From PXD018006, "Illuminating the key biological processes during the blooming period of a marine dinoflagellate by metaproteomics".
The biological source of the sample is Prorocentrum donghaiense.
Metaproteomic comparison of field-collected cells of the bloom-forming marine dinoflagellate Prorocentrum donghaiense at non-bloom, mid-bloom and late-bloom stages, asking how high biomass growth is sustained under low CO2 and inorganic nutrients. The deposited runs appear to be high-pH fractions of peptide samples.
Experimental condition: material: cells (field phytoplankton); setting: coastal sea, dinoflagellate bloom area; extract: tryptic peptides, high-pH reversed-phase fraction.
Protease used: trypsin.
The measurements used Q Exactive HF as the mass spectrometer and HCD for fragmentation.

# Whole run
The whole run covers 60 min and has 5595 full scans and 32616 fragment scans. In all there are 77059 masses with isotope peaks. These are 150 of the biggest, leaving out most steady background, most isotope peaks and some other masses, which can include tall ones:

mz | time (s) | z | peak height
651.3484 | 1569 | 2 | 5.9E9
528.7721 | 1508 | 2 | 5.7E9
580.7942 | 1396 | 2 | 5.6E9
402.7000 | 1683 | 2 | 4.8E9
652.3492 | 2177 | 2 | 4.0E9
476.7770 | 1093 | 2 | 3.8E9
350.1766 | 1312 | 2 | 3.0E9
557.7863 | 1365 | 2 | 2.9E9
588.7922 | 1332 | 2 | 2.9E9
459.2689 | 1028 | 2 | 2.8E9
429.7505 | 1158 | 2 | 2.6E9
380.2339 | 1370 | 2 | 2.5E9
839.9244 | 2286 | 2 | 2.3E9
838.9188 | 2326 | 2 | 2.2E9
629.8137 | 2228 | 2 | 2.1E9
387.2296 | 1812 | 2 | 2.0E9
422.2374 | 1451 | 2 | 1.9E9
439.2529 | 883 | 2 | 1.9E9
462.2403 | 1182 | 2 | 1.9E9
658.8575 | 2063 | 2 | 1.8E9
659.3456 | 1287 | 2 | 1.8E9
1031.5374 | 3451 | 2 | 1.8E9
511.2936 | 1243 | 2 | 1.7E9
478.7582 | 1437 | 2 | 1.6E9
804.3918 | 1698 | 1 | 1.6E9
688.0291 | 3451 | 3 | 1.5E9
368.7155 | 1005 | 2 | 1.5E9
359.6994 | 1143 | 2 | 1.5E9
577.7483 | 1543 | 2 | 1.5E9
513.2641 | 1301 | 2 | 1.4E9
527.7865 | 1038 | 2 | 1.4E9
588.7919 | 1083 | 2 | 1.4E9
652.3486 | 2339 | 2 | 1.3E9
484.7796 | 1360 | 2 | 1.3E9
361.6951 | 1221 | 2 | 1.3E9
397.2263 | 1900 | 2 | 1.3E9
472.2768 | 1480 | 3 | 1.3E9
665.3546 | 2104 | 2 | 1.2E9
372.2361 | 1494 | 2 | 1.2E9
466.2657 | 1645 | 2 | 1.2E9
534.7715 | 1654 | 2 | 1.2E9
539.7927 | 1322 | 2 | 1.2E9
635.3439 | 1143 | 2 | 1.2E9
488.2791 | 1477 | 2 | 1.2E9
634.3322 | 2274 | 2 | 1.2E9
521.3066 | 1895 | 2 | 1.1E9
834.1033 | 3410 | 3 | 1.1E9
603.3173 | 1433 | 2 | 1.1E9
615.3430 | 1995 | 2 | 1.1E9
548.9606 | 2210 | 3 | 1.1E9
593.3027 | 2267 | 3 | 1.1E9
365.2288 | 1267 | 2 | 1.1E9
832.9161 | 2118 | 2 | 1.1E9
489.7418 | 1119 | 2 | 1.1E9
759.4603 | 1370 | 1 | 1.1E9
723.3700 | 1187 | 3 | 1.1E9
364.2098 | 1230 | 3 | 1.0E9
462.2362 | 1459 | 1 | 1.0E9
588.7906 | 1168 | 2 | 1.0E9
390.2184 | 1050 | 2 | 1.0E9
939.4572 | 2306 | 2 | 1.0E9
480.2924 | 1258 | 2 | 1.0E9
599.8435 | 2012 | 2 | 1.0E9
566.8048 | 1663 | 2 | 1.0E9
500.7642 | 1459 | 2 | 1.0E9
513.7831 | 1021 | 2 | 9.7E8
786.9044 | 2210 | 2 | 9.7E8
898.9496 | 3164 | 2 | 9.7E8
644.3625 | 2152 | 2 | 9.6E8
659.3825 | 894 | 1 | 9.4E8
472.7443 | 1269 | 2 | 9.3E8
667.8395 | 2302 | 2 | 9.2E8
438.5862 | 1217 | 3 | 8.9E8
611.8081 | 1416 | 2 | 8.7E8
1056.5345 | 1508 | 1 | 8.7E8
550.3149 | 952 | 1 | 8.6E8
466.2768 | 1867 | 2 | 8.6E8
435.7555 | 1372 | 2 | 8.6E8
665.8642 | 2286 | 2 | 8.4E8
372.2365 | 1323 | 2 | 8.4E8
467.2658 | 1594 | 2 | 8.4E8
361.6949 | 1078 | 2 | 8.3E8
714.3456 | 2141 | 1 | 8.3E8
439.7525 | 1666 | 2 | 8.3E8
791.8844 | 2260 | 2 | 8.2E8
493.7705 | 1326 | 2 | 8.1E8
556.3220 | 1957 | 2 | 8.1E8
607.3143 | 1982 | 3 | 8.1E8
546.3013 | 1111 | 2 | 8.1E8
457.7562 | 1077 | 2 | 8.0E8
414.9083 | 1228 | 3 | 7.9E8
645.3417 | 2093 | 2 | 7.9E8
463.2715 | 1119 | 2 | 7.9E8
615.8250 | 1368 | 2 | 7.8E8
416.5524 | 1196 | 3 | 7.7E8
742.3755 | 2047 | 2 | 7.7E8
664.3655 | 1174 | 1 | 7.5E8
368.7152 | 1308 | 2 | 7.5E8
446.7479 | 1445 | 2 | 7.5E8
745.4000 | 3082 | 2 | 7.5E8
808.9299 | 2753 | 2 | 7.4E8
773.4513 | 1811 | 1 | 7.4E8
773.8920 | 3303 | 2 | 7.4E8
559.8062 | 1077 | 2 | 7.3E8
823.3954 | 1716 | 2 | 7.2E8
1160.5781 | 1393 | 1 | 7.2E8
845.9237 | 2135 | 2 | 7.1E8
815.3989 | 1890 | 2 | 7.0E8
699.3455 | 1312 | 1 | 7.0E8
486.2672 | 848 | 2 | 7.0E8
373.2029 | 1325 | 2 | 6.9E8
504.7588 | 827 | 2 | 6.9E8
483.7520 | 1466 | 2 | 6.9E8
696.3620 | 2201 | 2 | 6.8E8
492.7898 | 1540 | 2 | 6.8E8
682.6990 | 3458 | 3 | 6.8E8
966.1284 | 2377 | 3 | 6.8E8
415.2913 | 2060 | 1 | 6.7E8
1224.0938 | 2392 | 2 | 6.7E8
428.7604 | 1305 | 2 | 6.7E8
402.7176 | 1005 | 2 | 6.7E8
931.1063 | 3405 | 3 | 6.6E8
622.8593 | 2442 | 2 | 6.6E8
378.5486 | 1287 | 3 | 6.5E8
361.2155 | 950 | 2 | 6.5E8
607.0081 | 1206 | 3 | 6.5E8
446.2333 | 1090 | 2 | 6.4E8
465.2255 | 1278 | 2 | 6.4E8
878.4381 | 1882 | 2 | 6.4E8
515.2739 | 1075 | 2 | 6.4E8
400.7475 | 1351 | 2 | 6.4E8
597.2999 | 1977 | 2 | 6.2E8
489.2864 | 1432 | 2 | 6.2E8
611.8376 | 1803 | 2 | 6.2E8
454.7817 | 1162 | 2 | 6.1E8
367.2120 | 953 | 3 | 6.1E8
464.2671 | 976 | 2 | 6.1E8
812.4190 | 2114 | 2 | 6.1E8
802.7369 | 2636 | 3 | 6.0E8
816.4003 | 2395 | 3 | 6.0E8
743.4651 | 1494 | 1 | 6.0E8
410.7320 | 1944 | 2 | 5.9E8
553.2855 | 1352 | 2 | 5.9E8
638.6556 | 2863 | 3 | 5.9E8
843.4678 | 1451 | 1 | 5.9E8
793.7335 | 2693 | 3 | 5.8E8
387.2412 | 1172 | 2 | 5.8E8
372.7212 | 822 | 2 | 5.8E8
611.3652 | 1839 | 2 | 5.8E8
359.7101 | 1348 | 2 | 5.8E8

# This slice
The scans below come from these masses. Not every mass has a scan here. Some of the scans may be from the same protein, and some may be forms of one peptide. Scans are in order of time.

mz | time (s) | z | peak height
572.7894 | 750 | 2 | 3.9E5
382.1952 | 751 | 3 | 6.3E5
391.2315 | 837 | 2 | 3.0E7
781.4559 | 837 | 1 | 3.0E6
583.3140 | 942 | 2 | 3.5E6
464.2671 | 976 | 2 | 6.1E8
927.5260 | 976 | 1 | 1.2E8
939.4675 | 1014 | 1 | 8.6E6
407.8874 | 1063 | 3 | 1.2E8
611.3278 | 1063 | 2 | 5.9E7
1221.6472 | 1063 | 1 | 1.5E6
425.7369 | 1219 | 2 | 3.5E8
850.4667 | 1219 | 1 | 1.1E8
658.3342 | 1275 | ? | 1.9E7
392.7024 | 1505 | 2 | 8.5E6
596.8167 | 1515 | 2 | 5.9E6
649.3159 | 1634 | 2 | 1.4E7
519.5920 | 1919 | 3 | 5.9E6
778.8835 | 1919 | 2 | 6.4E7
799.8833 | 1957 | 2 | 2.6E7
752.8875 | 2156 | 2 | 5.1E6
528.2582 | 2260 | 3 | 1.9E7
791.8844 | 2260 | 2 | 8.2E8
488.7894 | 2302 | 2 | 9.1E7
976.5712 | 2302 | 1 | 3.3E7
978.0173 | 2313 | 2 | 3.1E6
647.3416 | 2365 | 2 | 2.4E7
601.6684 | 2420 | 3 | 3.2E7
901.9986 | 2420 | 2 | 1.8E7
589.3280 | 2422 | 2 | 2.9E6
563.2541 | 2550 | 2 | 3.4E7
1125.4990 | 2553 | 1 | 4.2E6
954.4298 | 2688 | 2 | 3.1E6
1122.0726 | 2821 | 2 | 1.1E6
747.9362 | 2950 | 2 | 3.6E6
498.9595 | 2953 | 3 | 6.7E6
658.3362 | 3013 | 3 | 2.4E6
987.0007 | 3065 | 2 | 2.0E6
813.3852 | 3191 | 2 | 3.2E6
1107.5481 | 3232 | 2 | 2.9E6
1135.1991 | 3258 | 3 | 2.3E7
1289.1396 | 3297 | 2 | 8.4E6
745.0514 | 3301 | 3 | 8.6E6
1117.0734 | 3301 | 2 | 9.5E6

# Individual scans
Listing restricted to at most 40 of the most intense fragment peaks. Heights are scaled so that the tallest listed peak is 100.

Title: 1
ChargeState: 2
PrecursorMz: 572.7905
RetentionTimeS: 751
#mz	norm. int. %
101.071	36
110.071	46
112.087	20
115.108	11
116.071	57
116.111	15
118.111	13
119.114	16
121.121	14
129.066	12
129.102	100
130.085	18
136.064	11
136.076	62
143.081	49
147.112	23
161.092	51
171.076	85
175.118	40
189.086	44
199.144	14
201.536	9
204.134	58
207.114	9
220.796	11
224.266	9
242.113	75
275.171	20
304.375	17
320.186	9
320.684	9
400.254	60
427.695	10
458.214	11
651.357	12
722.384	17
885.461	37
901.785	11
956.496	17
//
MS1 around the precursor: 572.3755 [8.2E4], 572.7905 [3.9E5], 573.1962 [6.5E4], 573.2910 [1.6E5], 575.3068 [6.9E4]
Fragment ions:
y1 +K	147.11
y2 +G	204.13
y4 +PV	400.25
y6 +NH	651.36
y7 +A	722.38
y8 +Y	885.46
y9 +A	956.50
b2 +ST	189.09
y1-H2O	129.10
y1-NH3	130.09
b2-H2O	171.08
b3-H2O	242.11
a2	161.09
imm H	110.07
imm Y	136.08
Possible sequences:
* STAYANHPVGK, 99%
Protein: Beta-glucosidase (PCOR1329_LOCUS9162, A0ABN9Q638, Prorocentrum cordatum)

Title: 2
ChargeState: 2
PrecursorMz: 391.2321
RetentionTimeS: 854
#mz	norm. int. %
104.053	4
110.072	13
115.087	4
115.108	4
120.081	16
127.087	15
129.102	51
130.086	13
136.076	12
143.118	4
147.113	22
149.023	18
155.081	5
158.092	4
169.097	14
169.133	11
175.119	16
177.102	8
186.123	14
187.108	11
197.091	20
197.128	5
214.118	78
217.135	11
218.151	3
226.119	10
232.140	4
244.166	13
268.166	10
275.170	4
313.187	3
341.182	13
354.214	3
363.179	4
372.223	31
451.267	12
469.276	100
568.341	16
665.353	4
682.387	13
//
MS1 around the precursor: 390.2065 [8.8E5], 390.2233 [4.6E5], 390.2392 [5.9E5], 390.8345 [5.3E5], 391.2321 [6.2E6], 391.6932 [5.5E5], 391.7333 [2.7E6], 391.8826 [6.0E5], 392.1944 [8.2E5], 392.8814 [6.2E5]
Fragment ions:
y1 +K	147.11
y2 +A	218.15
y3 +G	275.17
y4 +P	372.22
y5 +P	469.28
y6 +V	568.34
y7 +N	682.39
b2 +VN	214.12
b3 +V	313.19
y1-H2O	129.10
y1-NH3	130.09
y4-H2O	354.21
y7-NH3	665.35
b2-NH3	197.09
a2	186.12
int(PG-CO)	127.09
int(PG)	155.08
int(VP-CO)	169.13
int(VP)	197.13
int(PGA)	226.12
Possible sequences:
* VNVPPGAK, 99%
Protein: WWE domain-containing protein (PCOR1329_LOCUS7823, A0ABN9Q4L1, Prorocentrum cordatum)

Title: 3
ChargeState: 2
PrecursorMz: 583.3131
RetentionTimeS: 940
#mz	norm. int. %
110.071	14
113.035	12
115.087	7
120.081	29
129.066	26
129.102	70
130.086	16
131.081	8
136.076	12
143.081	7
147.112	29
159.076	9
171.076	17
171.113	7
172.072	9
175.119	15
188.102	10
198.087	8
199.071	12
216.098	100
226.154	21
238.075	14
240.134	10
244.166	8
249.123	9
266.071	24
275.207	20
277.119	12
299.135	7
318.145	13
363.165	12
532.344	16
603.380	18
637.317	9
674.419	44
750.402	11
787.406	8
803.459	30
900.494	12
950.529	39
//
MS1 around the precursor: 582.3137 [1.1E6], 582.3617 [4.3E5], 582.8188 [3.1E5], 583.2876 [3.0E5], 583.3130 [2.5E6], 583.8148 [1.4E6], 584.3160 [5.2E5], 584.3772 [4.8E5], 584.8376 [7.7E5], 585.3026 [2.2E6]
Fragment ions:
y1 +K	147.11
y2 +K	275.21
y5 +GTV	532.34
y6 +A	603.38
y7 +A	674.42
y8 +E	803.46
y9 +F	950.53
b2 +TN	216.10
b3 +F	363.17
y1-H2O	129.10
y1-NH3	130.09
b2-H2O	198.09
b2-NH3	199.07
a2	188.10
int(AA-CO)	115.09
int(AG)	129.07
int(GT-CO)	131.08
int(AA)	143.08
int(GT)	159.08
int(FE-CO)	249.12
int(FE)	277.12
imm F	120.08
Possible sequences:
* TNFEAAGTVKK, 99%
Protein: RRM domain-containing protein (PCOR1329_LOCUS56146, A0ABN9VB16, Prorocentrum cordatum)

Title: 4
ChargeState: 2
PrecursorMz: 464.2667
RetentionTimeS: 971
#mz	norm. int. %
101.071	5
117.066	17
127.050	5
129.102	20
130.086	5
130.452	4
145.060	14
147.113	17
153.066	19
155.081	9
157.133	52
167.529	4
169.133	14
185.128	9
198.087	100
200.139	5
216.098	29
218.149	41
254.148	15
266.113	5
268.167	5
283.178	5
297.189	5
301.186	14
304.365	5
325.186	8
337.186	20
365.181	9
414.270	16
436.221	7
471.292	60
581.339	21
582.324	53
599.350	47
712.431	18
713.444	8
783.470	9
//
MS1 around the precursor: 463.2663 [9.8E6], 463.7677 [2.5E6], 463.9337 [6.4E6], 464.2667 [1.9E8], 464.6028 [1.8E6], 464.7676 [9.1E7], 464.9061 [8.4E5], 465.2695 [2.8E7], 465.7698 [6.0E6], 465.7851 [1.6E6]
Fragment ions:
y1 +K	147.11
y2 +A	218.15
y4 +PV	414.27
y5 +G	471.29
y6 +Q	599.35
y7 +I	712.43
y8 +A	783.47
b2 +GS	145.06
b3 +A	216.10
y1-H2O	129.10
y1-NH3	130.09
y2-H2O	200.14
y6-NH3	582.32
b2-H2O	127.05
b3-H2O	198.09
a2	117.07
int(GP)	155.08
int(AI-CO)	157.13
int(AI)	185.13
int(GPV)	254.15
int(PVA)	268.17
int(GPVA)	325.19
imm Q	101.07
Possible sequences:
* GSAIQGPVAK, 99%
Protein: 60S ribosomal protein L23 (PCOR1329_LOCUS38285, A0ABN9TEB1, Prorocentrum cordatum)

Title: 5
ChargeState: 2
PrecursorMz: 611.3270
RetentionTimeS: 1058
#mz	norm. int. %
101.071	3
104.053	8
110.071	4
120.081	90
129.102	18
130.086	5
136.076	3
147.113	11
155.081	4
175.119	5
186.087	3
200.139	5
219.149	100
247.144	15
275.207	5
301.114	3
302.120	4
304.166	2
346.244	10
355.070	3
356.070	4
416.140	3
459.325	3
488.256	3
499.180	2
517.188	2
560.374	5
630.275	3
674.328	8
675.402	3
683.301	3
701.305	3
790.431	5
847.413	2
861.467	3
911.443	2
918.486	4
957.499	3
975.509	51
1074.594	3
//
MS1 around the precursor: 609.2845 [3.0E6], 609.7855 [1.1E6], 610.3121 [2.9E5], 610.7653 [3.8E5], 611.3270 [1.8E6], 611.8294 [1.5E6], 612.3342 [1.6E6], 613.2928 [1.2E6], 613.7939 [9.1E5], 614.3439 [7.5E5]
Fragment ions:
y1 +K	147.11
y2 +K	275.21
y3 +A	346.24
y4 +I	459.33
y5 +T	560.37
y6 +D	675.40
y7 +D	790.43
y8 +A	861.47
y9 +G	918.49
y10 +G	975.51
y10²⁺	488.26
b2 +FV	247.14
b3 +G	304.17
y1-H2O	129.10
y1-NH3	130.09
y10-H2O	957.50
a2	219.15
int(GGA)	186.09
int(AK)	200.14
int(GGAD)	301.11
imm F	120.08
Possible sequences:
* FVGGADDTIAKK, 99%
Protein: Glutaredoxin domain-containing protein (PCOR1329_LOCUS28774, A0ABN9SDS7, Prorocentrum cordatum)

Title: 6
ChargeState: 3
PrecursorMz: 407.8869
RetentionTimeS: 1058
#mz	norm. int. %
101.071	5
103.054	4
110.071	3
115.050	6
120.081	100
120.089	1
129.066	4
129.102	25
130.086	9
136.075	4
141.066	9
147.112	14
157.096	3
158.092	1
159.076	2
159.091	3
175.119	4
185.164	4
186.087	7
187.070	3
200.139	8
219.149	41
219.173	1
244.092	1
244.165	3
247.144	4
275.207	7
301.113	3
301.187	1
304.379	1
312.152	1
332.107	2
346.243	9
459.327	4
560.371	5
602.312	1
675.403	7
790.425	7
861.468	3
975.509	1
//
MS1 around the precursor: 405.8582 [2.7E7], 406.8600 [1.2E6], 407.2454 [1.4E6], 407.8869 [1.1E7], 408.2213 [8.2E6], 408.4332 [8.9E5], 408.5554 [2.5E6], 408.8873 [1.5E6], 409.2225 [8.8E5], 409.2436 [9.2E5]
Same neutral mass as scan 5, in a different charge state and at about the same time. Recurring here: that scan's y2, y3, y4, y5, y6, y7, y8 and y10.
Fragment ions:
y1 +K	147.11
y2 +K	275.21
y3 +A	346.24
y4 +I	459.33
y5 +T	560.37
y6 +D	675.40
y7 +D	790.43
y8 +A	861.47
y10 +GG	975.51
b2 +FV	247.14
y1-H2O	129.10
y1-NH3	130.09
a2	219.15
int(GA-CO)	101.07
int(GG)	115.05
int(GA)	129.07
int(VG)	157.10
int(AD-CO)	159.08
int(GGA)	186.09
int(AD)	187.07
int(AK)	200.14
int(GAD)	244.09
int(GGAD)	301.11
int(DDT)	332.11
imm F	120.08
Possible sequences:
* FVGGADDTIAKK, 99%
Protein: Glutaredoxin domain-containing protein (PCOR1329_LOCUS28774, A0ABN9SDS7, Prorocentrum cordatum)

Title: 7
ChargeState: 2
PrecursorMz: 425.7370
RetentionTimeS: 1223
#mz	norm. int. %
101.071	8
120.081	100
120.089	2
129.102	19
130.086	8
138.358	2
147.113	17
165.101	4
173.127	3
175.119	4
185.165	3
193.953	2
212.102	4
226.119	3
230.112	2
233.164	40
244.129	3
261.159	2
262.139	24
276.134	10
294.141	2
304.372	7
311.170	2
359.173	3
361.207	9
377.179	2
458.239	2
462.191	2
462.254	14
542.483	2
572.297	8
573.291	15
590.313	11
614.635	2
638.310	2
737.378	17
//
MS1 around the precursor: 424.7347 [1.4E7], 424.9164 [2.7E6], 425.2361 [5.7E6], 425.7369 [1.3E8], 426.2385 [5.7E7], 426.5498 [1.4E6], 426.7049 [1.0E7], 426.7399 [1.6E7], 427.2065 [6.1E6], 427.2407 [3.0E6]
Fragment ions:
y1 +K	147.11
y2 +D	262.14
y3 +V	361.21
y4 +T	462.25
y5 +Q	590.31
y6 +F	737.38
b2 +LF	261.16
y1-H2O	129.10
y1-NH3	130.09
y2-H2O	244.13
y5-NH3	573.29
a2	233.16
int(QT-H2O)	212.10
int(QT)	230.11
int(FQ)	276.13
int(FQT-H2O)	359.17
int(FQT)	377.18
imm Q	101.07
imm F	120.08
Possible sequences:
* LFQTVDK, 98%
Protein: Uncharacterized protein (PCOR1329_LOCUS53343, A0ABN9V2C1, Prorocentrum cordatum)

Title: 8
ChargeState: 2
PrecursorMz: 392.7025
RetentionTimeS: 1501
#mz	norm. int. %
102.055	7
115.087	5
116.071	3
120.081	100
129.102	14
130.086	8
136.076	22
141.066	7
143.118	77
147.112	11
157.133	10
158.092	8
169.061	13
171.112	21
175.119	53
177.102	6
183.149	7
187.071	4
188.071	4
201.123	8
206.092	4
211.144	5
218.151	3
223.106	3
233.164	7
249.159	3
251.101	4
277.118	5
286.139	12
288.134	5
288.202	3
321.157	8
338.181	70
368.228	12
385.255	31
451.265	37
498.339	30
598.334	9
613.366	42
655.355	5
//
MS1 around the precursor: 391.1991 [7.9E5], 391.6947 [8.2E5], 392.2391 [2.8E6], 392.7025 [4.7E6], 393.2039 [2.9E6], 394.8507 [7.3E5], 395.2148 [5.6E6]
Fragment ions: -
Possible sequences: no reliable match

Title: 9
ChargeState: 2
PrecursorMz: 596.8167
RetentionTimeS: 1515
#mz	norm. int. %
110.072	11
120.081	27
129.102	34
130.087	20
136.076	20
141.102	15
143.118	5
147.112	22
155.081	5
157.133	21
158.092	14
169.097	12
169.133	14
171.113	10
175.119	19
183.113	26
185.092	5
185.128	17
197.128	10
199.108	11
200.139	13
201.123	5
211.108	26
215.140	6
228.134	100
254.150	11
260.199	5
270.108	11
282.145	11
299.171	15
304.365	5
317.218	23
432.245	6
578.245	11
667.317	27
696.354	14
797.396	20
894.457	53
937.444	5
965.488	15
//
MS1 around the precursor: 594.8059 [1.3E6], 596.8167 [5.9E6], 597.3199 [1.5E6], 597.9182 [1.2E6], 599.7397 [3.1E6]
Fragment ions:
y1 +K	147.11
y2 +L	260.20
y3 +G	317.22
y4 +D	432.25
y6 +TY	696.35
y7 +T	797.40
y8 +P	894.46
y9 +A	965.49
b2 +IN	228.13
b3 +A	299.17
y1-H2O	129.10
y1-NH3	130.09
b2-NH3	211.11
b3-NH3	282.15
a2	200.14
int(AP-CO)	141.10
int(GL-CO)	143.12
int(AP)	169.10
int(GL)	171.11
int(PT)	199.11
int(PTTYD)	578.25
imm Y	136.08
Possible sequences:
* INAPTTYDGLK, 99%
Protein: Cytochrome c domain-containing protein (PCOR1329_LOCUS33126, A0ABN9SW50, Prorocentrum cordatum)

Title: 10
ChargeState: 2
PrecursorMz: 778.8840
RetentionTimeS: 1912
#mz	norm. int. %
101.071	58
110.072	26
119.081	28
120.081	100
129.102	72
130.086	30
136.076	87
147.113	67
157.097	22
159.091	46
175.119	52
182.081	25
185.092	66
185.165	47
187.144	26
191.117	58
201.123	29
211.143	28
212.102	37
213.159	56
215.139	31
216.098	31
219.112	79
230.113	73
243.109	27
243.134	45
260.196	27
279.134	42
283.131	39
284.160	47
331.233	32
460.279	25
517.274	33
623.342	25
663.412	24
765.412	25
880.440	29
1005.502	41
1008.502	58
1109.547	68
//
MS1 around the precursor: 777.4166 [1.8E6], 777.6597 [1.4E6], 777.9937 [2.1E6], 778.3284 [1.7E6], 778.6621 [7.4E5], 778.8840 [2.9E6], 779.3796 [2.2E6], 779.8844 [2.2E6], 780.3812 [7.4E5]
Fragment ions:
y1 +K	147.11
y2 +L	260.20
y3 +A	331.23
y4 +E	460.28
y5 +Y	623.34
y7 +AA	765.41
y8 +D	880.44
y10 +GA	1008.50
y11 +T	1109.55
b2 +FA	219.11
y1-H2O	129.10
y1-NH3	130.09
a2	191.12
int(TQ-H2O)	212.10
int(TQ)	230.11
imm Q	101.07
imm F	120.08
imm Y	136.08
Possible sequences:
* FATQTGADAAYEALK, 99%
Protein: Beta-lactamase-related domain-containing protein (PCOR1329_LOCUS71983, A0ABN9X0W8, Prorocentrum cordatum)

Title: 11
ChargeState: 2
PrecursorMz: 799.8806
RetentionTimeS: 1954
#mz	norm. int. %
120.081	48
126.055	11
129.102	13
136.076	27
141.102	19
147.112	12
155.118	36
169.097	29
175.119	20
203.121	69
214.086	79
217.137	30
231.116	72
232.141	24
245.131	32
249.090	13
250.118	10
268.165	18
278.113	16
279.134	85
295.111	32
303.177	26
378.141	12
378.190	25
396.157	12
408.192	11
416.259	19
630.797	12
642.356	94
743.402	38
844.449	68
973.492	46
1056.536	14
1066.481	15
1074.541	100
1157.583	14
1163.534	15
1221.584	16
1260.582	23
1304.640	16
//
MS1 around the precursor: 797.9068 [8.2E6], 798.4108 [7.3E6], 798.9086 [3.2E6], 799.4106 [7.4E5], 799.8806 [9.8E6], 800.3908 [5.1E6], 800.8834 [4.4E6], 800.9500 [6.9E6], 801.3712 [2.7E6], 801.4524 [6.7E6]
Fragment ions:
y1 +R	175.12
y2 +G	232.14
y3 +A	303.18
y4 +L	416.26
y6 +PE	642.36
y7 +T	743.40
y8 +T	844.45
y9 +E	973.49
y10 +T	1074.54
y11 +M(ox)	1221.58
b2 +VM	231.12
y10-H2O	1056.54
y11-CH4SO	1157.58
y12-CH4SO	1304.64
a2	203.12
int(M(ox)T)	249.09
int(FM(ox))	295.11
int(FM(ox)T)	396.16
imm F	120.08
Possible sequences:
* VMFM(ox)TETTPELAGR, 99%
Protein: 40S ribosomal protein S28 (PCOR1329_LOCUS62284, A0ABN9VZU3, Prorocentrum cordatum)

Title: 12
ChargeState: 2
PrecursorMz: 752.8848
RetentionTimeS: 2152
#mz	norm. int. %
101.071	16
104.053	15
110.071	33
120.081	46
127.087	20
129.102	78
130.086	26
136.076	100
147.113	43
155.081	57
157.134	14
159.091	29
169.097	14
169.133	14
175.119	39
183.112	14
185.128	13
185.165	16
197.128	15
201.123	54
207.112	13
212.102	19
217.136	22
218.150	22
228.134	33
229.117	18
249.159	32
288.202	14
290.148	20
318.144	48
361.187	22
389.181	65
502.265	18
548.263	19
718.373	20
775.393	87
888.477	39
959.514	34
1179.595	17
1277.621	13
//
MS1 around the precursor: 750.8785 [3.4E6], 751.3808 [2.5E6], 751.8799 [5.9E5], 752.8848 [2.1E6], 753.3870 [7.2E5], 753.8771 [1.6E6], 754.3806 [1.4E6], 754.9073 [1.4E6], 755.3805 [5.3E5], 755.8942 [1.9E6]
Fragment ions:
y1 +K	147.11
y2 +A	218.15
y6	548.26
y8 +GL	718.37
y9 +G	775.39
y10 +I	888.48
y11 +A	959.51
y13 +GY	1179.60
b2 +DL	229.12
y1-H2O	129.10
y1-NH3	130.09
a2	201.12
int(IGG)	228.13
int(PGY)	318.14
int(PGYA)	389.18
int(PGYAI)	502.27
imm Y	136.08
Possible sequences:
* DLPGYAIGGLSGGEAK, 99%
Protein: Queuine tRNA-ribosyltransferase catalytic subunit 1 (PCOR1329_LOCUS70709, A0ABN9WUJ4, Prorocentrum cordatum)

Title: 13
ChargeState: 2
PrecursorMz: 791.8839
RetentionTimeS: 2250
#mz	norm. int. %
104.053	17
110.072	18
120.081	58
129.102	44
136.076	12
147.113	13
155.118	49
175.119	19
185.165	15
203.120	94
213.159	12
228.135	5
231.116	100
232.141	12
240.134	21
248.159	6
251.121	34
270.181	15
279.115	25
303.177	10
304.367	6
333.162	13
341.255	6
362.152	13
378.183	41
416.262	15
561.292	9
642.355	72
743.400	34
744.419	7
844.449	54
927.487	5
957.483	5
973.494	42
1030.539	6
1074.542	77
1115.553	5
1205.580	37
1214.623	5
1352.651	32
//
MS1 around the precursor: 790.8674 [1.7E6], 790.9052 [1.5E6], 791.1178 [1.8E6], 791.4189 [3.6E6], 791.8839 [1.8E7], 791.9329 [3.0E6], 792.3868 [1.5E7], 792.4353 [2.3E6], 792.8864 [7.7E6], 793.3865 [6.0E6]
Compared with scan 11, the neutral mass is about 15.99 Da lighter. Shared peaks include that scan's y2, y3, y4, y6, y7, y8, y9 and y10. Shifted by that mass: that scan's y11 to 1205.58.
Fragment ions:
y1 +R	175.12
y2 +G	232.14
y3 +A	303.18
y4 +L	416.26
y6 +PE	642.36
y7 +T	743.40
y8 +T	844.45
y9 +E	973.49
y10 +T	1074.54
y11 +M	1205.58
y12 +F	1352.65
b2 +VM	231.12
b3 +F	378.18
a2	203.12
int(MF-CO)	251.12
int(MF)	279.12
imm M	104.05
imm F	120.08
Possible sequences:
* VMFMTETTPELAGR, 99%
Protein: 40S ribosomal protein S28 (PCOR1329_LOCUS62284, A0ABN9VZU3, Prorocentrum cordatum)

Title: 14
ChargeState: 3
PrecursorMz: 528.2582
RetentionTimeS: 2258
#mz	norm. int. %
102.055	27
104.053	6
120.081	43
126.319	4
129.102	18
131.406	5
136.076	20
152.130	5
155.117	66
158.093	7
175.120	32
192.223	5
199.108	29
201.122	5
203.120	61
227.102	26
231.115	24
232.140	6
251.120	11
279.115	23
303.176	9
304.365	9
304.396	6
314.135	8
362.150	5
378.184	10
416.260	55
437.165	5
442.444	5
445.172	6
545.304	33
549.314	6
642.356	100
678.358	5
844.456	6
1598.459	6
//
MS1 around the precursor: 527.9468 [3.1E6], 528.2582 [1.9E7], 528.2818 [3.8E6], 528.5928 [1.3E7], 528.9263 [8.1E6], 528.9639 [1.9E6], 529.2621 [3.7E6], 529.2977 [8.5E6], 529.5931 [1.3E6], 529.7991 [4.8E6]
Same neutral mass as scan 13, at another charge and at about the same time. The peaks in common include scan 13's b2, b3, y1, y2, y3, y4, y6 and y8.
Fragment ions:
y1 +R	175.12
y2 +G	232.14
y3 +A	303.18
y4 +L	416.26
y5 +E	545.30
y6 +P	642.36
y8 +TT	844.46
b2 +VM	231.12
b3 +F	378.18
y1-NH3	158.09
a2	203.12
int(TP)	199.11
int(PE)	227.10
int(MF-CO)	251.12
int(MF)	279.12
imm E	102.06
imm M	104.05
imm F	120.08
Possible sequences:
* VMFMTETTPELAGR, 99%
Protein: 40S ribosomal protein S28 (PCOR1329_LOCUS62284, A0ABN9VZU3, Prorocentrum cordatum)

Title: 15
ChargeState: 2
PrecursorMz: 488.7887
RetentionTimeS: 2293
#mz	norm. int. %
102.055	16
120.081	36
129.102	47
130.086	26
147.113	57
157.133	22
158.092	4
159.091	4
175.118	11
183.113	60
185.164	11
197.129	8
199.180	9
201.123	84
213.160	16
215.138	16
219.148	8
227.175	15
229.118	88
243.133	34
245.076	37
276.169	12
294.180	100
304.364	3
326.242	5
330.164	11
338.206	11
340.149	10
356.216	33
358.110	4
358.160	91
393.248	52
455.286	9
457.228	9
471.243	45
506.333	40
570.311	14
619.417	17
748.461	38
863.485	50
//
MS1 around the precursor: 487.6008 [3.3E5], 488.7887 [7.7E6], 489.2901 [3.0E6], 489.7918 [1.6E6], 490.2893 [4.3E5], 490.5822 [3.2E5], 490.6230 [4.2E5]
Fragment ions:
y1 +K	147.11
y2 +F	294.18
y3 +V	393.25
y4 +I	506.33
y5 +I	619.42
y6 +E	748.46
y7 +D	863.49
b2 +LD	229.12
b3 +E	358.16
b4 +I	471.24
y1-H2O	129.10
y1-NH3	130.09
y2-H2O	276.17
b3-H2O	340.15
a2	201.12
a3	330.16
int(IV-CO)	185.16
int(II-CO)	199.18
int(IV)	213.16
int(EI-CO)	215.14
int(II)	227.18
int(EI)	243.13
int(DE)	245.08
int(IIV)	326.24
int(EII-H2O)	338.21
int(EII)	356.22
int(EIIV)	455.29
imm E	102.06
imm F	120.08
Possible sequences:
* LDEIIVFK, 99%
Protein: Glutathione transferase (PCOR1329_LOCUS39468, A0ABN9TJE8, Prorocentrum cordatum)

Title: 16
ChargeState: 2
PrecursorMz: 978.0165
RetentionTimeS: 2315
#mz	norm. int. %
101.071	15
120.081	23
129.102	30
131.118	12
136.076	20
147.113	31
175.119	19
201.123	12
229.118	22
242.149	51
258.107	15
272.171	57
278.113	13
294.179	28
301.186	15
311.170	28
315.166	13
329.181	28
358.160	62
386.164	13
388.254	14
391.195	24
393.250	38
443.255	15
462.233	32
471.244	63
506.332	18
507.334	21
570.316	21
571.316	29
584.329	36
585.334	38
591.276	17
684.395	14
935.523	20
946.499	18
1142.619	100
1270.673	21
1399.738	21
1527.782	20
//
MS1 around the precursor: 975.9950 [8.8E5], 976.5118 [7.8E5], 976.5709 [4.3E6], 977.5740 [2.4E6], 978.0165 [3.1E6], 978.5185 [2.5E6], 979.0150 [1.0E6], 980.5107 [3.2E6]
Fragment ions:
y1 +R	175.12
y2 +P	272.17
y8	946.50
y10 +PV	1142.62
y11 +Q	1270.67
y13 +QE	1527.78
b2 +IQ	242.15
b3 +S	329.18
b3-H2O	311.17
a3	301.19
int(QSV)	315.17
int(QEQ)	386.16
imm Q	101.07
Possible sequences:
* IQSVQEQPVTSMILEPR, 99%
Protein: Cytochrome b5 heme-binding domain-containing protein (PCOR1329_LOCUS64508, A0ABN9W6M0, Prorocentrum cordatum)

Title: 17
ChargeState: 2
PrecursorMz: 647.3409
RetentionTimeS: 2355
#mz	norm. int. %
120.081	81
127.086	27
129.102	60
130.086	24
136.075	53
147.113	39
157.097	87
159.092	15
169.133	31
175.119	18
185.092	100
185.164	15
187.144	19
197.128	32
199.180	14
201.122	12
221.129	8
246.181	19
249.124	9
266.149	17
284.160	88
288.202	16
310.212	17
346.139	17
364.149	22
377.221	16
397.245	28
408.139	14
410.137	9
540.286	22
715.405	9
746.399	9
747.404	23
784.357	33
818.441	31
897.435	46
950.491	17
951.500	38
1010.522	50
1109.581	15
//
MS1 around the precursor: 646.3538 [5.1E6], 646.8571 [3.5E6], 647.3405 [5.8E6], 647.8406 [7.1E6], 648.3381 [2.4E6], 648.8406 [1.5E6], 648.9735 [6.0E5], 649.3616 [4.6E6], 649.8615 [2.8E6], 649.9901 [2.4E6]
Fragment ions:
y1 +K	147.11
y2 +V	246.18
y3 +M	377.22
y4 +Y	540.29
y6 +ED	784.36
y7 +I	897.44
y8 +L	1010.52
y9 +V	1109.58
b2 +SP	185.09
b3 +V	284.16
b4 +L	397.25
y1-H2O	129.10
y1-NH3	130.09
b3-H2O	266.15
a2	157.10
int(PV-CO)	169.13
int(PV)	197.13
int(PVL)	310.21
int(EDY)	408.14
int(DYM)	410.14
imm Y	136.08
Possible sequences:
* SPVLIEDYMVK, 99%
Protein: proton-translocating NAD(P)(+) transhydrogenase (PCOR1329_LOCUS42004, A0ABN9TVK8, Prorocentrum cordatum)

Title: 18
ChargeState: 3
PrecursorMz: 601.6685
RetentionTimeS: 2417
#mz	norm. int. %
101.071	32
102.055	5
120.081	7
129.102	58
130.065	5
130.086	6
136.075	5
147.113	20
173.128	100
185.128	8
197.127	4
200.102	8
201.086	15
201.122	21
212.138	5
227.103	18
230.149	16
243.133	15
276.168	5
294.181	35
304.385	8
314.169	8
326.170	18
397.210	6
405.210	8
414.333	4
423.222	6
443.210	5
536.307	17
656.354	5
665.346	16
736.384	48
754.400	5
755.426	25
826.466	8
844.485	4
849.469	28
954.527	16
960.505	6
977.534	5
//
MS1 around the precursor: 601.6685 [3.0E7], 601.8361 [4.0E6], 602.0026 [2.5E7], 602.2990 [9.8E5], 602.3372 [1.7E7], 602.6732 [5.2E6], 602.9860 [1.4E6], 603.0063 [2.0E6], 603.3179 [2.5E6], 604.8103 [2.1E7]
Fragment ions:
y1 +K	147.11
y2 +F	294.18
y3 +E	423.22
y4 +L	536.31
y5 +E	665.35
y6 +A	736.38
y7 +I	849.47
y8 +Q	977.53
b2 +SL	201.12
b6	656.35
b7 +V	755.43
b8 +A	826.47
b9 +Q	954.53
y1-H2O	129.10
y1-NH3	130.09
y2-H2O	276.17
y3-H2O	405.21
y8-NH3	960.51
a2	173.13
int(IA)	185.13
int(AQ)	200.10
int(AE)	201.09
int(TK-H2O)	212.14
int(PE)	227.10
int(TK)	230.15
int(EL)	243.13
int(IAE)	314.17
int(PEV)	326.17
int(PEVA)	397.21
int(AELE)	443.21
imm Q	101.07
imm E	102.06
imm F	120.08
Possible sequences:
* SLTKPEVAQIAELEFK, 99%
Protein: Glutathione transferase (PCOR1329_LOCUS39468, A0ABN9TJE8, Prorocentrum cordatum)

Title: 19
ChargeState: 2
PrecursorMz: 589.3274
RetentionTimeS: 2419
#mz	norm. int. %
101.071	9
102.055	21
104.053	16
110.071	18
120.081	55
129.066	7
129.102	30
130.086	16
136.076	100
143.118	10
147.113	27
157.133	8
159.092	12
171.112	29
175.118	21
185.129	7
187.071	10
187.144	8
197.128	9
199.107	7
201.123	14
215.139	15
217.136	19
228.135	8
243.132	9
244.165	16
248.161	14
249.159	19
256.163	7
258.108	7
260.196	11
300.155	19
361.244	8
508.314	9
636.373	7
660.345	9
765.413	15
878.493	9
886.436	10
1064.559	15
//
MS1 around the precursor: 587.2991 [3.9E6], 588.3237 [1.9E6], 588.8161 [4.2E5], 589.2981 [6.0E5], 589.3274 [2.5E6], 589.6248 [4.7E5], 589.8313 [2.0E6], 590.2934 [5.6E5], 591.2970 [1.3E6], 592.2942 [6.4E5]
Fragment ions:
y1 +K	147.11
y2 +T	248.16
y3 +L	361.24
y4 +F	508.31
y5 +Q	636.37
y6 +E	765.41
y7 +I	878.49
y9 +GE	1064.56
b2 +LG	171.11
b3 +E	300.16
y1-H2O	129.10
y1-NH3	130.09
a2	143.12
imm Q	101.07
imm E	102.06
imm F	120.08
Possible sequences:
* LGEIEQFLTK, 99%
Protein: Cyclic nucleotide-binding domain-containing protein (PCOR1329_LOCUS78355, A0ABN9XT67, Prorocentrum cordatum)

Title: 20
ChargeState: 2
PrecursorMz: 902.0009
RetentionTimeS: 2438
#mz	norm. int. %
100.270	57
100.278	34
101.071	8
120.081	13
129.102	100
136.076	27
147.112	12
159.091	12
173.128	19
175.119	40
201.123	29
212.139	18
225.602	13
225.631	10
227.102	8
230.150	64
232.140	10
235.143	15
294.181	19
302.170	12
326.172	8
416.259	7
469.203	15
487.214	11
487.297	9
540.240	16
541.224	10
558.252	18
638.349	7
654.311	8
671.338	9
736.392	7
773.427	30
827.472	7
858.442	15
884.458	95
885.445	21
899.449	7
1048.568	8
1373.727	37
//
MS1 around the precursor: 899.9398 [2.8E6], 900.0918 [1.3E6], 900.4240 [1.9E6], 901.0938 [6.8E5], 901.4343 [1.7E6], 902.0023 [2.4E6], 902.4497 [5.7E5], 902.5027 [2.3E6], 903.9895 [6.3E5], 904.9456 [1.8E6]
The same neutral mass as scan 18, at another charge and at about the same time. The peaks in common include that scan's b2, y1, y2 and y6.
Fragment ions:
y1 +K	147.11
y2 +F	294.18
y6	736.39
y9 +AQI	1048.57
y12 +PEV	1373.73
b2 +SL	201.12
b3 +T	302.17
y1-H2O	129.10
b6-H2O	638.35
a2	173.13
imm Q	101.07
imm F	120.08
Possible sequences:
* SLTKPEVAQIAELEFK, 90%
Protein: Glutathione transferase (PCOR1329_LOCUS39468, A0ABN9TJE8, Prorocentrum cordatum)

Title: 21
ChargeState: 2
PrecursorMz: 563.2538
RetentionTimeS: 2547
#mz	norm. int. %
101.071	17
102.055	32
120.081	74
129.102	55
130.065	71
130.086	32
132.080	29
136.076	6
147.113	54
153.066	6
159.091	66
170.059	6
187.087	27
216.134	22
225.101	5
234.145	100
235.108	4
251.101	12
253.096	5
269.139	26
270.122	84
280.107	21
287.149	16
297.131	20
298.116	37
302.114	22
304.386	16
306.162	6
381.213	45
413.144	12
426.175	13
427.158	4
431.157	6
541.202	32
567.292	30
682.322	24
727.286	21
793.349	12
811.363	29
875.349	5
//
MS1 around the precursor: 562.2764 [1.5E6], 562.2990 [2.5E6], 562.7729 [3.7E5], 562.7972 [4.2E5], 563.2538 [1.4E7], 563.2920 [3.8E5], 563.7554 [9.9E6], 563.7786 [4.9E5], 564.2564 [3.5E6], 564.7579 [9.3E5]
Fragment ions:
y1 +K	147.11
y2 +S	234.15
y3 +F	381.21
y4 +W	567.29
y5 +D	682.32
y6 +E	811.36
y1-H2O	129.10
y1-NH3	130.09
y2-H2O	216.13
y6-H2O	793.35
b2-H2O	297.13
b2-NH3	298.12
b3-H2O	426.18
b3-NH3	427.16
b4-H2O	541.20
b5-H2O	727.29
a1	101.07
a2	287.15
int(FS)	235.11
int(DW)	302.11
int(WED-H2O)	413.14
int(WED)	431.16
imm E	102.06
imm F	120.08
imm W	159.09
Possible sequences:
* QWEDWFSK, 98%
Protein: Serine/threonine-protein phosphatase (PCOR1329_LOCUS77644, A0ABN9XQ91, Prorocentrum cordatum)

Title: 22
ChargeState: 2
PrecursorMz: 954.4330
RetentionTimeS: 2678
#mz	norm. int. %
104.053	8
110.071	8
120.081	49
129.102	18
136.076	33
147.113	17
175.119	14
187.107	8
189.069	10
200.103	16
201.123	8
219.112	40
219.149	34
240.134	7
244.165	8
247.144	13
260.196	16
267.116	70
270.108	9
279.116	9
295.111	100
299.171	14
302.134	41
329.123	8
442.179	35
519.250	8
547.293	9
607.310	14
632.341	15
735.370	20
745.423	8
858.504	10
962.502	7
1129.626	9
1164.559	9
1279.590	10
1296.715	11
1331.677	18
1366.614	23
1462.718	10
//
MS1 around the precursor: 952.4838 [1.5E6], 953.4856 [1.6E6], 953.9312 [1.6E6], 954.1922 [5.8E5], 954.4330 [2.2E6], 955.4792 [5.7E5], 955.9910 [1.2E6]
Fragment ions:
y1 +K	147.11
y2 +L	260.20
y5 +TMD	607.31
y7 +GA	735.37
y9 +NL	962.50
y11 +SD	1164.56
y12 +N(deam)	1279.59
y13 +S	1366.61
b2 +YM	295.11
b3 +F	442.18
y1-H2O	129.10
a2	267.12
int(VS)	187.11
int(FV-CO)	219.15
int(FV)	247.14
int(MF)	279.12
int(VSN(deam))	302.13
imm M	104.05
imm F	120.08
imm Y	136.08
Possible sequences:
* YMFVSN(deam)SDNLGATMDLK at M+1, 90%
Protein: UTP--glucose-1-phosphate uridylyltransferase (PCOR1329_LOCUS24162, A0ABN9RVS9, Prorocentrum cordatum)

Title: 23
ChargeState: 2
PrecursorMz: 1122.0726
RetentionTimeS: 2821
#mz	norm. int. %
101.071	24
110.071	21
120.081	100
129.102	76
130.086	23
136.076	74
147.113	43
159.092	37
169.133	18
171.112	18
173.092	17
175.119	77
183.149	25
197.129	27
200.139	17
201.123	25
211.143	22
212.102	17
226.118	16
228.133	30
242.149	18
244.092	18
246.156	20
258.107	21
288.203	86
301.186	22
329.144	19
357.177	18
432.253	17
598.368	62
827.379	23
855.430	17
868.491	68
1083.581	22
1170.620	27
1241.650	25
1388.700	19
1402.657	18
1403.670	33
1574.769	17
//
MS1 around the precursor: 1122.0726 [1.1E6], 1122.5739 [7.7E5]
Fragment ions: -
Possible sequences: unassigned

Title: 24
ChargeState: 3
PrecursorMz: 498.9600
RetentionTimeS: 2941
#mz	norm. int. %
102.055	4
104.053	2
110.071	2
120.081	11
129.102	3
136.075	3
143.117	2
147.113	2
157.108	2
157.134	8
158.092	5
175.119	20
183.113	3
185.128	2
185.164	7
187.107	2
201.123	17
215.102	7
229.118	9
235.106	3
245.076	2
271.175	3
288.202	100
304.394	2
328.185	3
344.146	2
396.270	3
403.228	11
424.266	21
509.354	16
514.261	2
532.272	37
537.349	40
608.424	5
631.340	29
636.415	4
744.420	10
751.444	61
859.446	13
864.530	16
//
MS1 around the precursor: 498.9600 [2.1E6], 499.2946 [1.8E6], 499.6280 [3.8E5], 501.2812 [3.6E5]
Fragment ions:
y1 +R	175.12
y2 +I	288.20
y3 +D	403.23
y4 +E	532.27
y5 +V	631.34
y6 +L	744.42
y7 +D	859.45
b4	424.27
b5 +I	537.35
b6 +V	636.42
b7 +D	751.44
b8 +L	864.53
y1-H2O	157.11
y1-NH3	158.09
y2-NH3	271.18
y4-H2O	514.26
a4	396.27
a5	509.35
a6	608.42
int(VD-CO)	187.11
int(DL-CO)	201.12
int(VD)	215.10
int(DL)	229.12
int(ED)	245.08
int(IVD)	328.19
int(VED)	344.15
imm E	102.06
Possible sequences:
* RPGLIVDLVEDIR, 99%
Protein: Deoxyhypusine synthase (PCOR1329_LOCUS69129, A0ABN9WST9, Prorocentrum cordatum)

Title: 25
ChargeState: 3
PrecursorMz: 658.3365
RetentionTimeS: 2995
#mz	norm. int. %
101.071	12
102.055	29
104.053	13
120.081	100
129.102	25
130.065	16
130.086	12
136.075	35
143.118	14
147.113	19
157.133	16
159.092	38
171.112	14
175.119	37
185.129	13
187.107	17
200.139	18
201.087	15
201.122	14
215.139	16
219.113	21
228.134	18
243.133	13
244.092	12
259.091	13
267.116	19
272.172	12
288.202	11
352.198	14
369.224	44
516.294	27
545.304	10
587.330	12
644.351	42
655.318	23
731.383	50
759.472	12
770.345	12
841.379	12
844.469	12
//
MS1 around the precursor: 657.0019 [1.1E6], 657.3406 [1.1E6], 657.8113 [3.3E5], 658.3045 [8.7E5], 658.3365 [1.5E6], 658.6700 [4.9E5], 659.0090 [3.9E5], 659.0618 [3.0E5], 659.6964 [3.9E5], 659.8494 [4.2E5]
Fragment ions:
y1 +R	175.12
y2 +P	272.17
y3 +P	369.22
y4 +F	516.29
y5 +A	587.33
y6 +G	644.35
y7 +S	731.38
y8 +L	844.47
y3-NH3	352.20
int(GL-CO)	143.12
int(GL)	171.11
int(SV)	187.11
int(LS)	201.12
int(IE-CO)	215.14
int(AF)	219.11
int(GLG)	228.13
int(IE)	243.13
int(N(deam)Q)	244.09
int(EE)	259.09
imm Q	101.07
imm E	102.06
imm F	120.08
Possible sequences:
* TN(deam)QSVGLGIEELSGAFPPR, 65%
* TNQ(deam)SVGLGIEELSGAFPPR, 15%
* none of these, 20%
Protein: Cytochrome c domain-containing protein (PCOR1329_LOCUS33126, A0ABN9SW50, Prorocentrum cordatum), if the peptide is right

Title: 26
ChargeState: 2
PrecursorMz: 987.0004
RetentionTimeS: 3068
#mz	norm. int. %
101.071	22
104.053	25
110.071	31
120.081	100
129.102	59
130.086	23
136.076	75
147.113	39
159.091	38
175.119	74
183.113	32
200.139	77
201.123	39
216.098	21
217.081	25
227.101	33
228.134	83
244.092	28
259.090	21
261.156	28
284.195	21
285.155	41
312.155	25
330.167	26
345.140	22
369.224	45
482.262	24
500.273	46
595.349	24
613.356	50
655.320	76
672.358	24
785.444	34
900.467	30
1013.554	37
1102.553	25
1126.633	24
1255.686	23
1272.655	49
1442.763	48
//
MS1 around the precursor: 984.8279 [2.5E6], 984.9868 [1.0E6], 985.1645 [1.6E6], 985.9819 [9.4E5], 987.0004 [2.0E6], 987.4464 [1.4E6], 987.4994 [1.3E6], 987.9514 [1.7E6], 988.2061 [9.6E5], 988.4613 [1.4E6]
Fragment ions:
y1 +R	175.12
y3 +PP	369.22
y10	1102.55
y12 +GI	1272.66
y14 +GL	1442.76
b2 +TN(deam)	217.08
b3 +Q	345.14
int(SGA)	216.10
int(GLG)	228.13
int(LGI)	284.20
int(ELS-H2O)	312.16
int(ELS)	330.17
imm Q	101.07
imm F	120.08
Possible sequences:
* TN(deam)QSVGLGIEELSGAFPPR, 65%
* TNQ(deam)SVGLGIEELSGAFPPR, 20%
* none of these, 15%
Protein: Cytochrome c domain-containing protein (PCOR1329_LOCUS33126, A0ABN9SW50, Prorocentrum cordatum)

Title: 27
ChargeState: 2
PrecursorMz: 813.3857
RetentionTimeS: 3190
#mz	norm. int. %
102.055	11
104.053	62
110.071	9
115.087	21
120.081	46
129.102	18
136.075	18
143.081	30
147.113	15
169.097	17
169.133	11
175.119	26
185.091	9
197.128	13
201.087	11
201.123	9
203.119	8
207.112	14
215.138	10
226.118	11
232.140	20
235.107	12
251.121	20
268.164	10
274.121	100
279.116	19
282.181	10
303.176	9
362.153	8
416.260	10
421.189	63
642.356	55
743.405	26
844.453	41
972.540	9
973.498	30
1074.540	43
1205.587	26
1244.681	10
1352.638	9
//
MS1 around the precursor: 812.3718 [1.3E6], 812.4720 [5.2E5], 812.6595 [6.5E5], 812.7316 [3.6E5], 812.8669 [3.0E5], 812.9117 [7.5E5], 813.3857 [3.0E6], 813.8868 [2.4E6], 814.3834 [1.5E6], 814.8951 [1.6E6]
Relative to scan 13, the neutral mass is about 43.00 Da heavier. The peaks in common include that scan's y4, y6, y7, y8, y9, y10, y11 and y12. Shifted by that mass: scan 13's b2 to 274.12, b3 to 421.19.
Fragment ions:
y1 +R	175.12
y2 +G	232.14
y3 +A	303.18
y4 +L	416.26
y6 +PE	642.36
y7 +T	743.41
y8 +T	844.45
y9 +E	973.50
y10 +T	1074.54
y11 +M	1205.59
y12 +F	1352.64
b1 +(carb)-V	143.08
b2 +M	274.12
b3 +F	421.19
a1	115.09
int(MF-CO)	251.12
int(MF)	279.12
imm E	102.06
imm M	104.05
imm F	120.08
Possible sequences:
* (carb)-VMFMTETTPELAGR, 90%
Protein: 40S ribosomal protein S28 (PCOR1329_LOCUS62284, A0ABN9VZU3, Prorocentrum cordatum)

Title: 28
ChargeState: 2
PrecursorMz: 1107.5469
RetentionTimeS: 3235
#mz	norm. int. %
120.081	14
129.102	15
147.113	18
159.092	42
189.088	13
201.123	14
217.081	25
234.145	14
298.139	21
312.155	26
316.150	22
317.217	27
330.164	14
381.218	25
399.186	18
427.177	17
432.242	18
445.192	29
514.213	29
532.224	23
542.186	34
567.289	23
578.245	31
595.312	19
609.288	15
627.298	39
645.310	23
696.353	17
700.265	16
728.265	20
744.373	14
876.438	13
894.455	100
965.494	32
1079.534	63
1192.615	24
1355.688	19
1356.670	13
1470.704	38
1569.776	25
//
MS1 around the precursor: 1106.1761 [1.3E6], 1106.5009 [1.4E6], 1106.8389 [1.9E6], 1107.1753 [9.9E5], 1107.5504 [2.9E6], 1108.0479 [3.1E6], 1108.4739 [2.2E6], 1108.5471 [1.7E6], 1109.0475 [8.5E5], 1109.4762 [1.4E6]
Against scan 9, this peptide measures about 1021.46 Da heavier. Recurring here: scan 9's y1, y3, y4, y6, y8 and y9.
Fragment ions:
y1 +K	147.11
y3 +GL	317.22
y4 +D	432.24
y5 +Y	595.31
y6 +T	696.35
y8 +PT	894.46
y9 +A	965.49
y10 +N	1079.53
y11 +I	1192.62
y12 +Y	1355.69
y13 +D	1470.70
y14 +V	1569.78
b2 +N(deam)T	217.08
b3 +I	330.16
b4 +D	445.19
b5 +S	532.22
b6 +L	645.31
b7 +V	744.37
y1-H2O	129.10
y8-H2O	876.44
b3-H2O	312.16
b4-H2O	427.18
b5-H2O	514.21
b6-H2O	627.30
a2	189.09
int(SL)	201.12
int(IDS-H2O)	298.14
int(IDS)	316.15
int(PTTYD)	578.25
Possible sequences:
* N(deam)TIDSLVDYINAPTTYDGLK, 99%
Protein: Cytochrome c domain-containing protein (PCOR1329_LOCUS33126, A0ABN9SW50, Prorocentrum cordatum)

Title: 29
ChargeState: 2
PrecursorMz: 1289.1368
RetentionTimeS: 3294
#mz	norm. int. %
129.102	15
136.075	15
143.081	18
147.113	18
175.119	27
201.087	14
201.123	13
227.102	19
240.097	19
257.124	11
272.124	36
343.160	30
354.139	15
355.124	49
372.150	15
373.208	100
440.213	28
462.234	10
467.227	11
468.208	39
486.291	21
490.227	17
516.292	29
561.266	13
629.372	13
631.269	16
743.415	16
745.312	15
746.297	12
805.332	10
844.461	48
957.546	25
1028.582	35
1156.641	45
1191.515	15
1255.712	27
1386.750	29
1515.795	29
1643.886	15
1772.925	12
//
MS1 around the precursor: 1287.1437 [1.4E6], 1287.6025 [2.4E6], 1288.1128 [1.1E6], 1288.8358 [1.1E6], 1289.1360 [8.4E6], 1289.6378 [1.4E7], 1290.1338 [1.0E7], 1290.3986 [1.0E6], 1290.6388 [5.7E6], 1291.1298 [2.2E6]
Fragment ions:
y1 +K	147.11
y3 +PE	373.21
y4 +I	486.29
b2 +QQ	257.12
b3 +D	372.15
y1-H2O	129.10
b2-NH3	240.10
b3-H2O	354.14
b3-NH3	355.12
b4-H2O	467.23
b4-NH3	468.21
b5-NH3	631.27
b6-H2O	745.31
b6-NH3	746.30
imm Y	136.08
Possible sequences:
* QQDLYDISAYILYQN(deam)YVIPEK, 55%
* QQDLYDISAYILYQ(deam)NYVIPEK, 25%
* QQDLYDISAYILYQNYVIPEK at M+1, 5%
* none of these, 15%
Protein: Cytochrome c domain-containing protein (PCOR1329_LOCUS33126, A0ABN9SW50, Prorocentrum cordatum)

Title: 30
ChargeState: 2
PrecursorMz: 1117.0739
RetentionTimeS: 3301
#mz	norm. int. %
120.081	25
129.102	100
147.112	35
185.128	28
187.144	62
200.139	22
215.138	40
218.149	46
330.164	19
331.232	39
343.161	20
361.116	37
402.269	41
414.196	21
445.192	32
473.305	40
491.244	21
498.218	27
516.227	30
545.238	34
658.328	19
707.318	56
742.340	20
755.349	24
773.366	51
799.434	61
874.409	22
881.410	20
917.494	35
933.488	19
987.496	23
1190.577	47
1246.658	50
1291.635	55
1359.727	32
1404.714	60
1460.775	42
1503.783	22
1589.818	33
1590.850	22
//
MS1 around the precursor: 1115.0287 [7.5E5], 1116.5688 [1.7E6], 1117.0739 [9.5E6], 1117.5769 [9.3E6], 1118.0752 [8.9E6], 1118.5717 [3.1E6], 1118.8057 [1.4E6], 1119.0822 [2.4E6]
Fragment ions:
y1 +K	147.11
y5	491.24
y7 +SE	707.32
y9 +LI	933.49
y12 +GAE	1190.58
y13 +T	1291.64
y14 +L	1404.71
y15 +V	1503.78
b2 +AI	185.13
b5 +MND	545.24
b6 +L	658.33
y1-H2O	129.10
int(ISE)	330.16
int(NDL)	343.16
int(MND)	361.12
int(NDLA)	414.20
Possible sequences:
* AIMNDLAVLTGAELISEETGGK at M+1, 99%
Protein: [F-actin]-monooxygenase MICAL1-3-like Rossman domain-containing protein (PCOR1329_LOCUS35501, A0ABN9T4J6, Prorocentrum cordatum)

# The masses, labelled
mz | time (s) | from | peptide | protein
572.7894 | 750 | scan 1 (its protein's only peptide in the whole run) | STAYANHPVGK | Beta-glucosidase (A0ABN9Q638) (rests on one peptide)
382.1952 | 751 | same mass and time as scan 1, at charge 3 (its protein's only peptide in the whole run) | STAYANHPVGK | Beta-glucosidase (A0ABN9Q638) (rests on one peptide)
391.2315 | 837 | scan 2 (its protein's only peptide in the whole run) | VNVPPGAK | WWE domain-containing protein (A0ABN9Q4L1) (rests on one peptide)
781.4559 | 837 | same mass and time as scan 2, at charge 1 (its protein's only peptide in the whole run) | VNVPPGAK | WWE domain-containing protein (A0ABN9Q4L1) (rests on one peptide)
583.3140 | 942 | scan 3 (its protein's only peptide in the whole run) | TNFEAAGTVKK | RRM domain-containing protein (A0ABN9VB16) (rests on one peptide)
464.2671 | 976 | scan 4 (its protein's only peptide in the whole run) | GSAIQGPVAK | 60S ribosomal protein L23 (A0ABN9TEB1) (rests on one peptide)
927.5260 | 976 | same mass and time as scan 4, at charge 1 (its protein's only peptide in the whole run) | GSAIQGPVAK | 60S ribosomal protein L23 (A0ABN9TEB1) (rests on one peptide)
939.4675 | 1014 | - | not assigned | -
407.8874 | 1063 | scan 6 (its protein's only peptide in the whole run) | FVGGADDTIAKK | Glutaredoxin domain-containing protein (A0ABN9SDS7) (rests on one peptide)
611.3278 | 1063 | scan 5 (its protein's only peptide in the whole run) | FVGGADDTIAKK | Glutaredoxin domain-containing protein (A0ABN9SDS7) (rests on one peptide)
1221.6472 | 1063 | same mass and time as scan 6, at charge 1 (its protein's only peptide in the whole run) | FVGGADDTIAKK | Glutaredoxin domain-containing protein (A0ABN9SDS7) (rests on one peptide)
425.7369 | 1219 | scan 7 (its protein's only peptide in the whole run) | LFQTVDK | Uncharacterized protein (A0ABN9V2C1) (rests on one peptide)
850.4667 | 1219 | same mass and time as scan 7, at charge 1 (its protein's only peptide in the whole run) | LFQTVDK | Uncharacterized protein (A0ABN9V2C1) (rests on one peptide)
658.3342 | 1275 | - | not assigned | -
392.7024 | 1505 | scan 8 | not assigned | -
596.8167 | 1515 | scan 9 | INAPTTYDGLK | Cytochrome c domain-containing protein (A0ABN9SW50)
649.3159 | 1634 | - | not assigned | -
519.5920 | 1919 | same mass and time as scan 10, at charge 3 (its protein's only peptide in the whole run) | FATQTGADAAYEALK | Beta-lactamase-related domain-containing protein (A0ABN9X0W8) (rests on one peptide)
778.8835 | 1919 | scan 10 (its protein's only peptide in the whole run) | FATQTGADAAYEALK | Beta-lactamase-related domain-containing protein (A0ABN9X0W8) (rests on one peptide)
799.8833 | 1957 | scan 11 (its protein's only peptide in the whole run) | VMFM(ox)TETTPELAGR | 40S ribosomal protein S28 (A0ABN9VZU3) (rests on one peptide)
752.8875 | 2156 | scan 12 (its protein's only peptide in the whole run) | DLPGYAIGGLSGGEAK | Queuine tRNA-ribosyltransferase catalytic subunit 1 (A0ABN9WUJ4) (rests on one peptide)
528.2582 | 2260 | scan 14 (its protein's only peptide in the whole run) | VMFMTETTPELAGR | 40S ribosomal protein S28 (A0ABN9VZU3) (rests on one peptide)
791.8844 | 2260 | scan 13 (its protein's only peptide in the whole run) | VMFMTETTPELAGR | 40S ribosomal protein S28 (A0ABN9VZU3) (rests on one peptide)
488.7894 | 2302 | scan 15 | LDEIIVFK | Glutathione transferase (A0ABN9TJE8)
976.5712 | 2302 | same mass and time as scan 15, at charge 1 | LDEIIVFK | Glutathione transferase (A0ABN9TJE8)
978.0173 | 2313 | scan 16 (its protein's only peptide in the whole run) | IQSVQEQPVTSMILEPR | Cytochrome b5 heme-binding domain-containing protein (A0ABN9W6M0) (rests on one peptide)
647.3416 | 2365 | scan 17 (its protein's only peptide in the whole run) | SPVLIEDYMVK | proton-translocating NAD(P)(+) transhydrogenase (A0ABN9TVK8) (rests on one peptide)
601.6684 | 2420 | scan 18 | SLTKPEVAQIAELEFK | Glutathione transferase (A0ABN9TJE8)
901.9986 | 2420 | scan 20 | SLTKPEVAQIAELEFK | Glutathione transferase (A0ABN9TJE8)
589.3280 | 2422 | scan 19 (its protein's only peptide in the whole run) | LGEIEQFLTK | Cyclic nucleotide-binding domain-containing protein (A0ABN9XT67) (rests on one peptide)
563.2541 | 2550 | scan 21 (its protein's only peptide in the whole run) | QWEDWFSK | Serine/threonine-protein phosphatase (A0ABN9XQ91) (rests on one peptide)
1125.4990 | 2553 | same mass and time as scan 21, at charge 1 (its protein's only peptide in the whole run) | QWEDWFSK | Serine/threonine-protein phosphatase (A0ABN9XQ91) (rests on one peptide)
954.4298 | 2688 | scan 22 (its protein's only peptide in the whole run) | YMFVSN(deam)SDNLGATMDLK at M+1 | UTP--glucose-1-phosphate uridylyltransferase (A0ABN9RVS9) (rests on one peptide)
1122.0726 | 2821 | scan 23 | not assigned | -
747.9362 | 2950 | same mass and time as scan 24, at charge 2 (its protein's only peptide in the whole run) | RPGLIVDLVEDIR | Deoxyhypusine synthase (A0ABN9WST9) (rests on one peptide)
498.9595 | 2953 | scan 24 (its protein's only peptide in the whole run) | RPGLIVDLVEDIR | Deoxyhypusine synthase (A0ABN9WST9) (rests on one peptide)
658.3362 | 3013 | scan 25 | TN(deam)QSVGLGIEELSGAFPPR (uncertain) | Cytochrome c domain-containing protein (A0ABN9SW50), if the peptide is right
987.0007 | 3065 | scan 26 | TN(deam)QSVGLGIEELSGAFPPR (site uncertain) | Cytochrome c domain-containing protein (A0ABN9SW50)
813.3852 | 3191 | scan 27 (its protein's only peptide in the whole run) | (carb)-VMFMTETTPELAGR | 40S ribosomal protein S28 (A0ABN9VZU3) (rests on one peptide)
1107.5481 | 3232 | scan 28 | N(deam)TIDSLVDYINAPTTYDGLK | Cytochrome c domain-containing protein (A0ABN9SW50)
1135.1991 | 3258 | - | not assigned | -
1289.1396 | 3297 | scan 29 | QQDLYDISAYILYQN(deam)YVIPEK (modification uncertain) | Cytochrome c domain-containing protein (A0ABN9SW50)
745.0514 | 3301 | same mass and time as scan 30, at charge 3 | AIMNDLAVLTGAELISEETGGK at M+1 | [F-actin]-monooxygenase MICAL1-3-like Rossman domain-containing protein (A0ABN9T4J6)
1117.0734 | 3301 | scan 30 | AIMNDLAVLTGAELISEETGGK at M+1 | [F-actin]-monooxygenase MICAL1-3-like Rossman domain-containing protein (A0ABN9T4J6)

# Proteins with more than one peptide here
- Scans 9, 26, 28 and 29: 4 peptides of Cytochrome c domain-containing protein (PCOR1329_LOCUS33126, A0ABN9SW50, Prorocentrum cordatum). These scans cover residues 288-326 and 349-369 of its 377 residues. Scan 25 may belong here too.
- Scans 15, 18 and 20: 2 peptides of Glutathione transferase (PCOR1329_LOCUS39468, A0ABN9TJE8, Prorocentrum cordatum). These scans cover residues 228-251 of its 357 residues.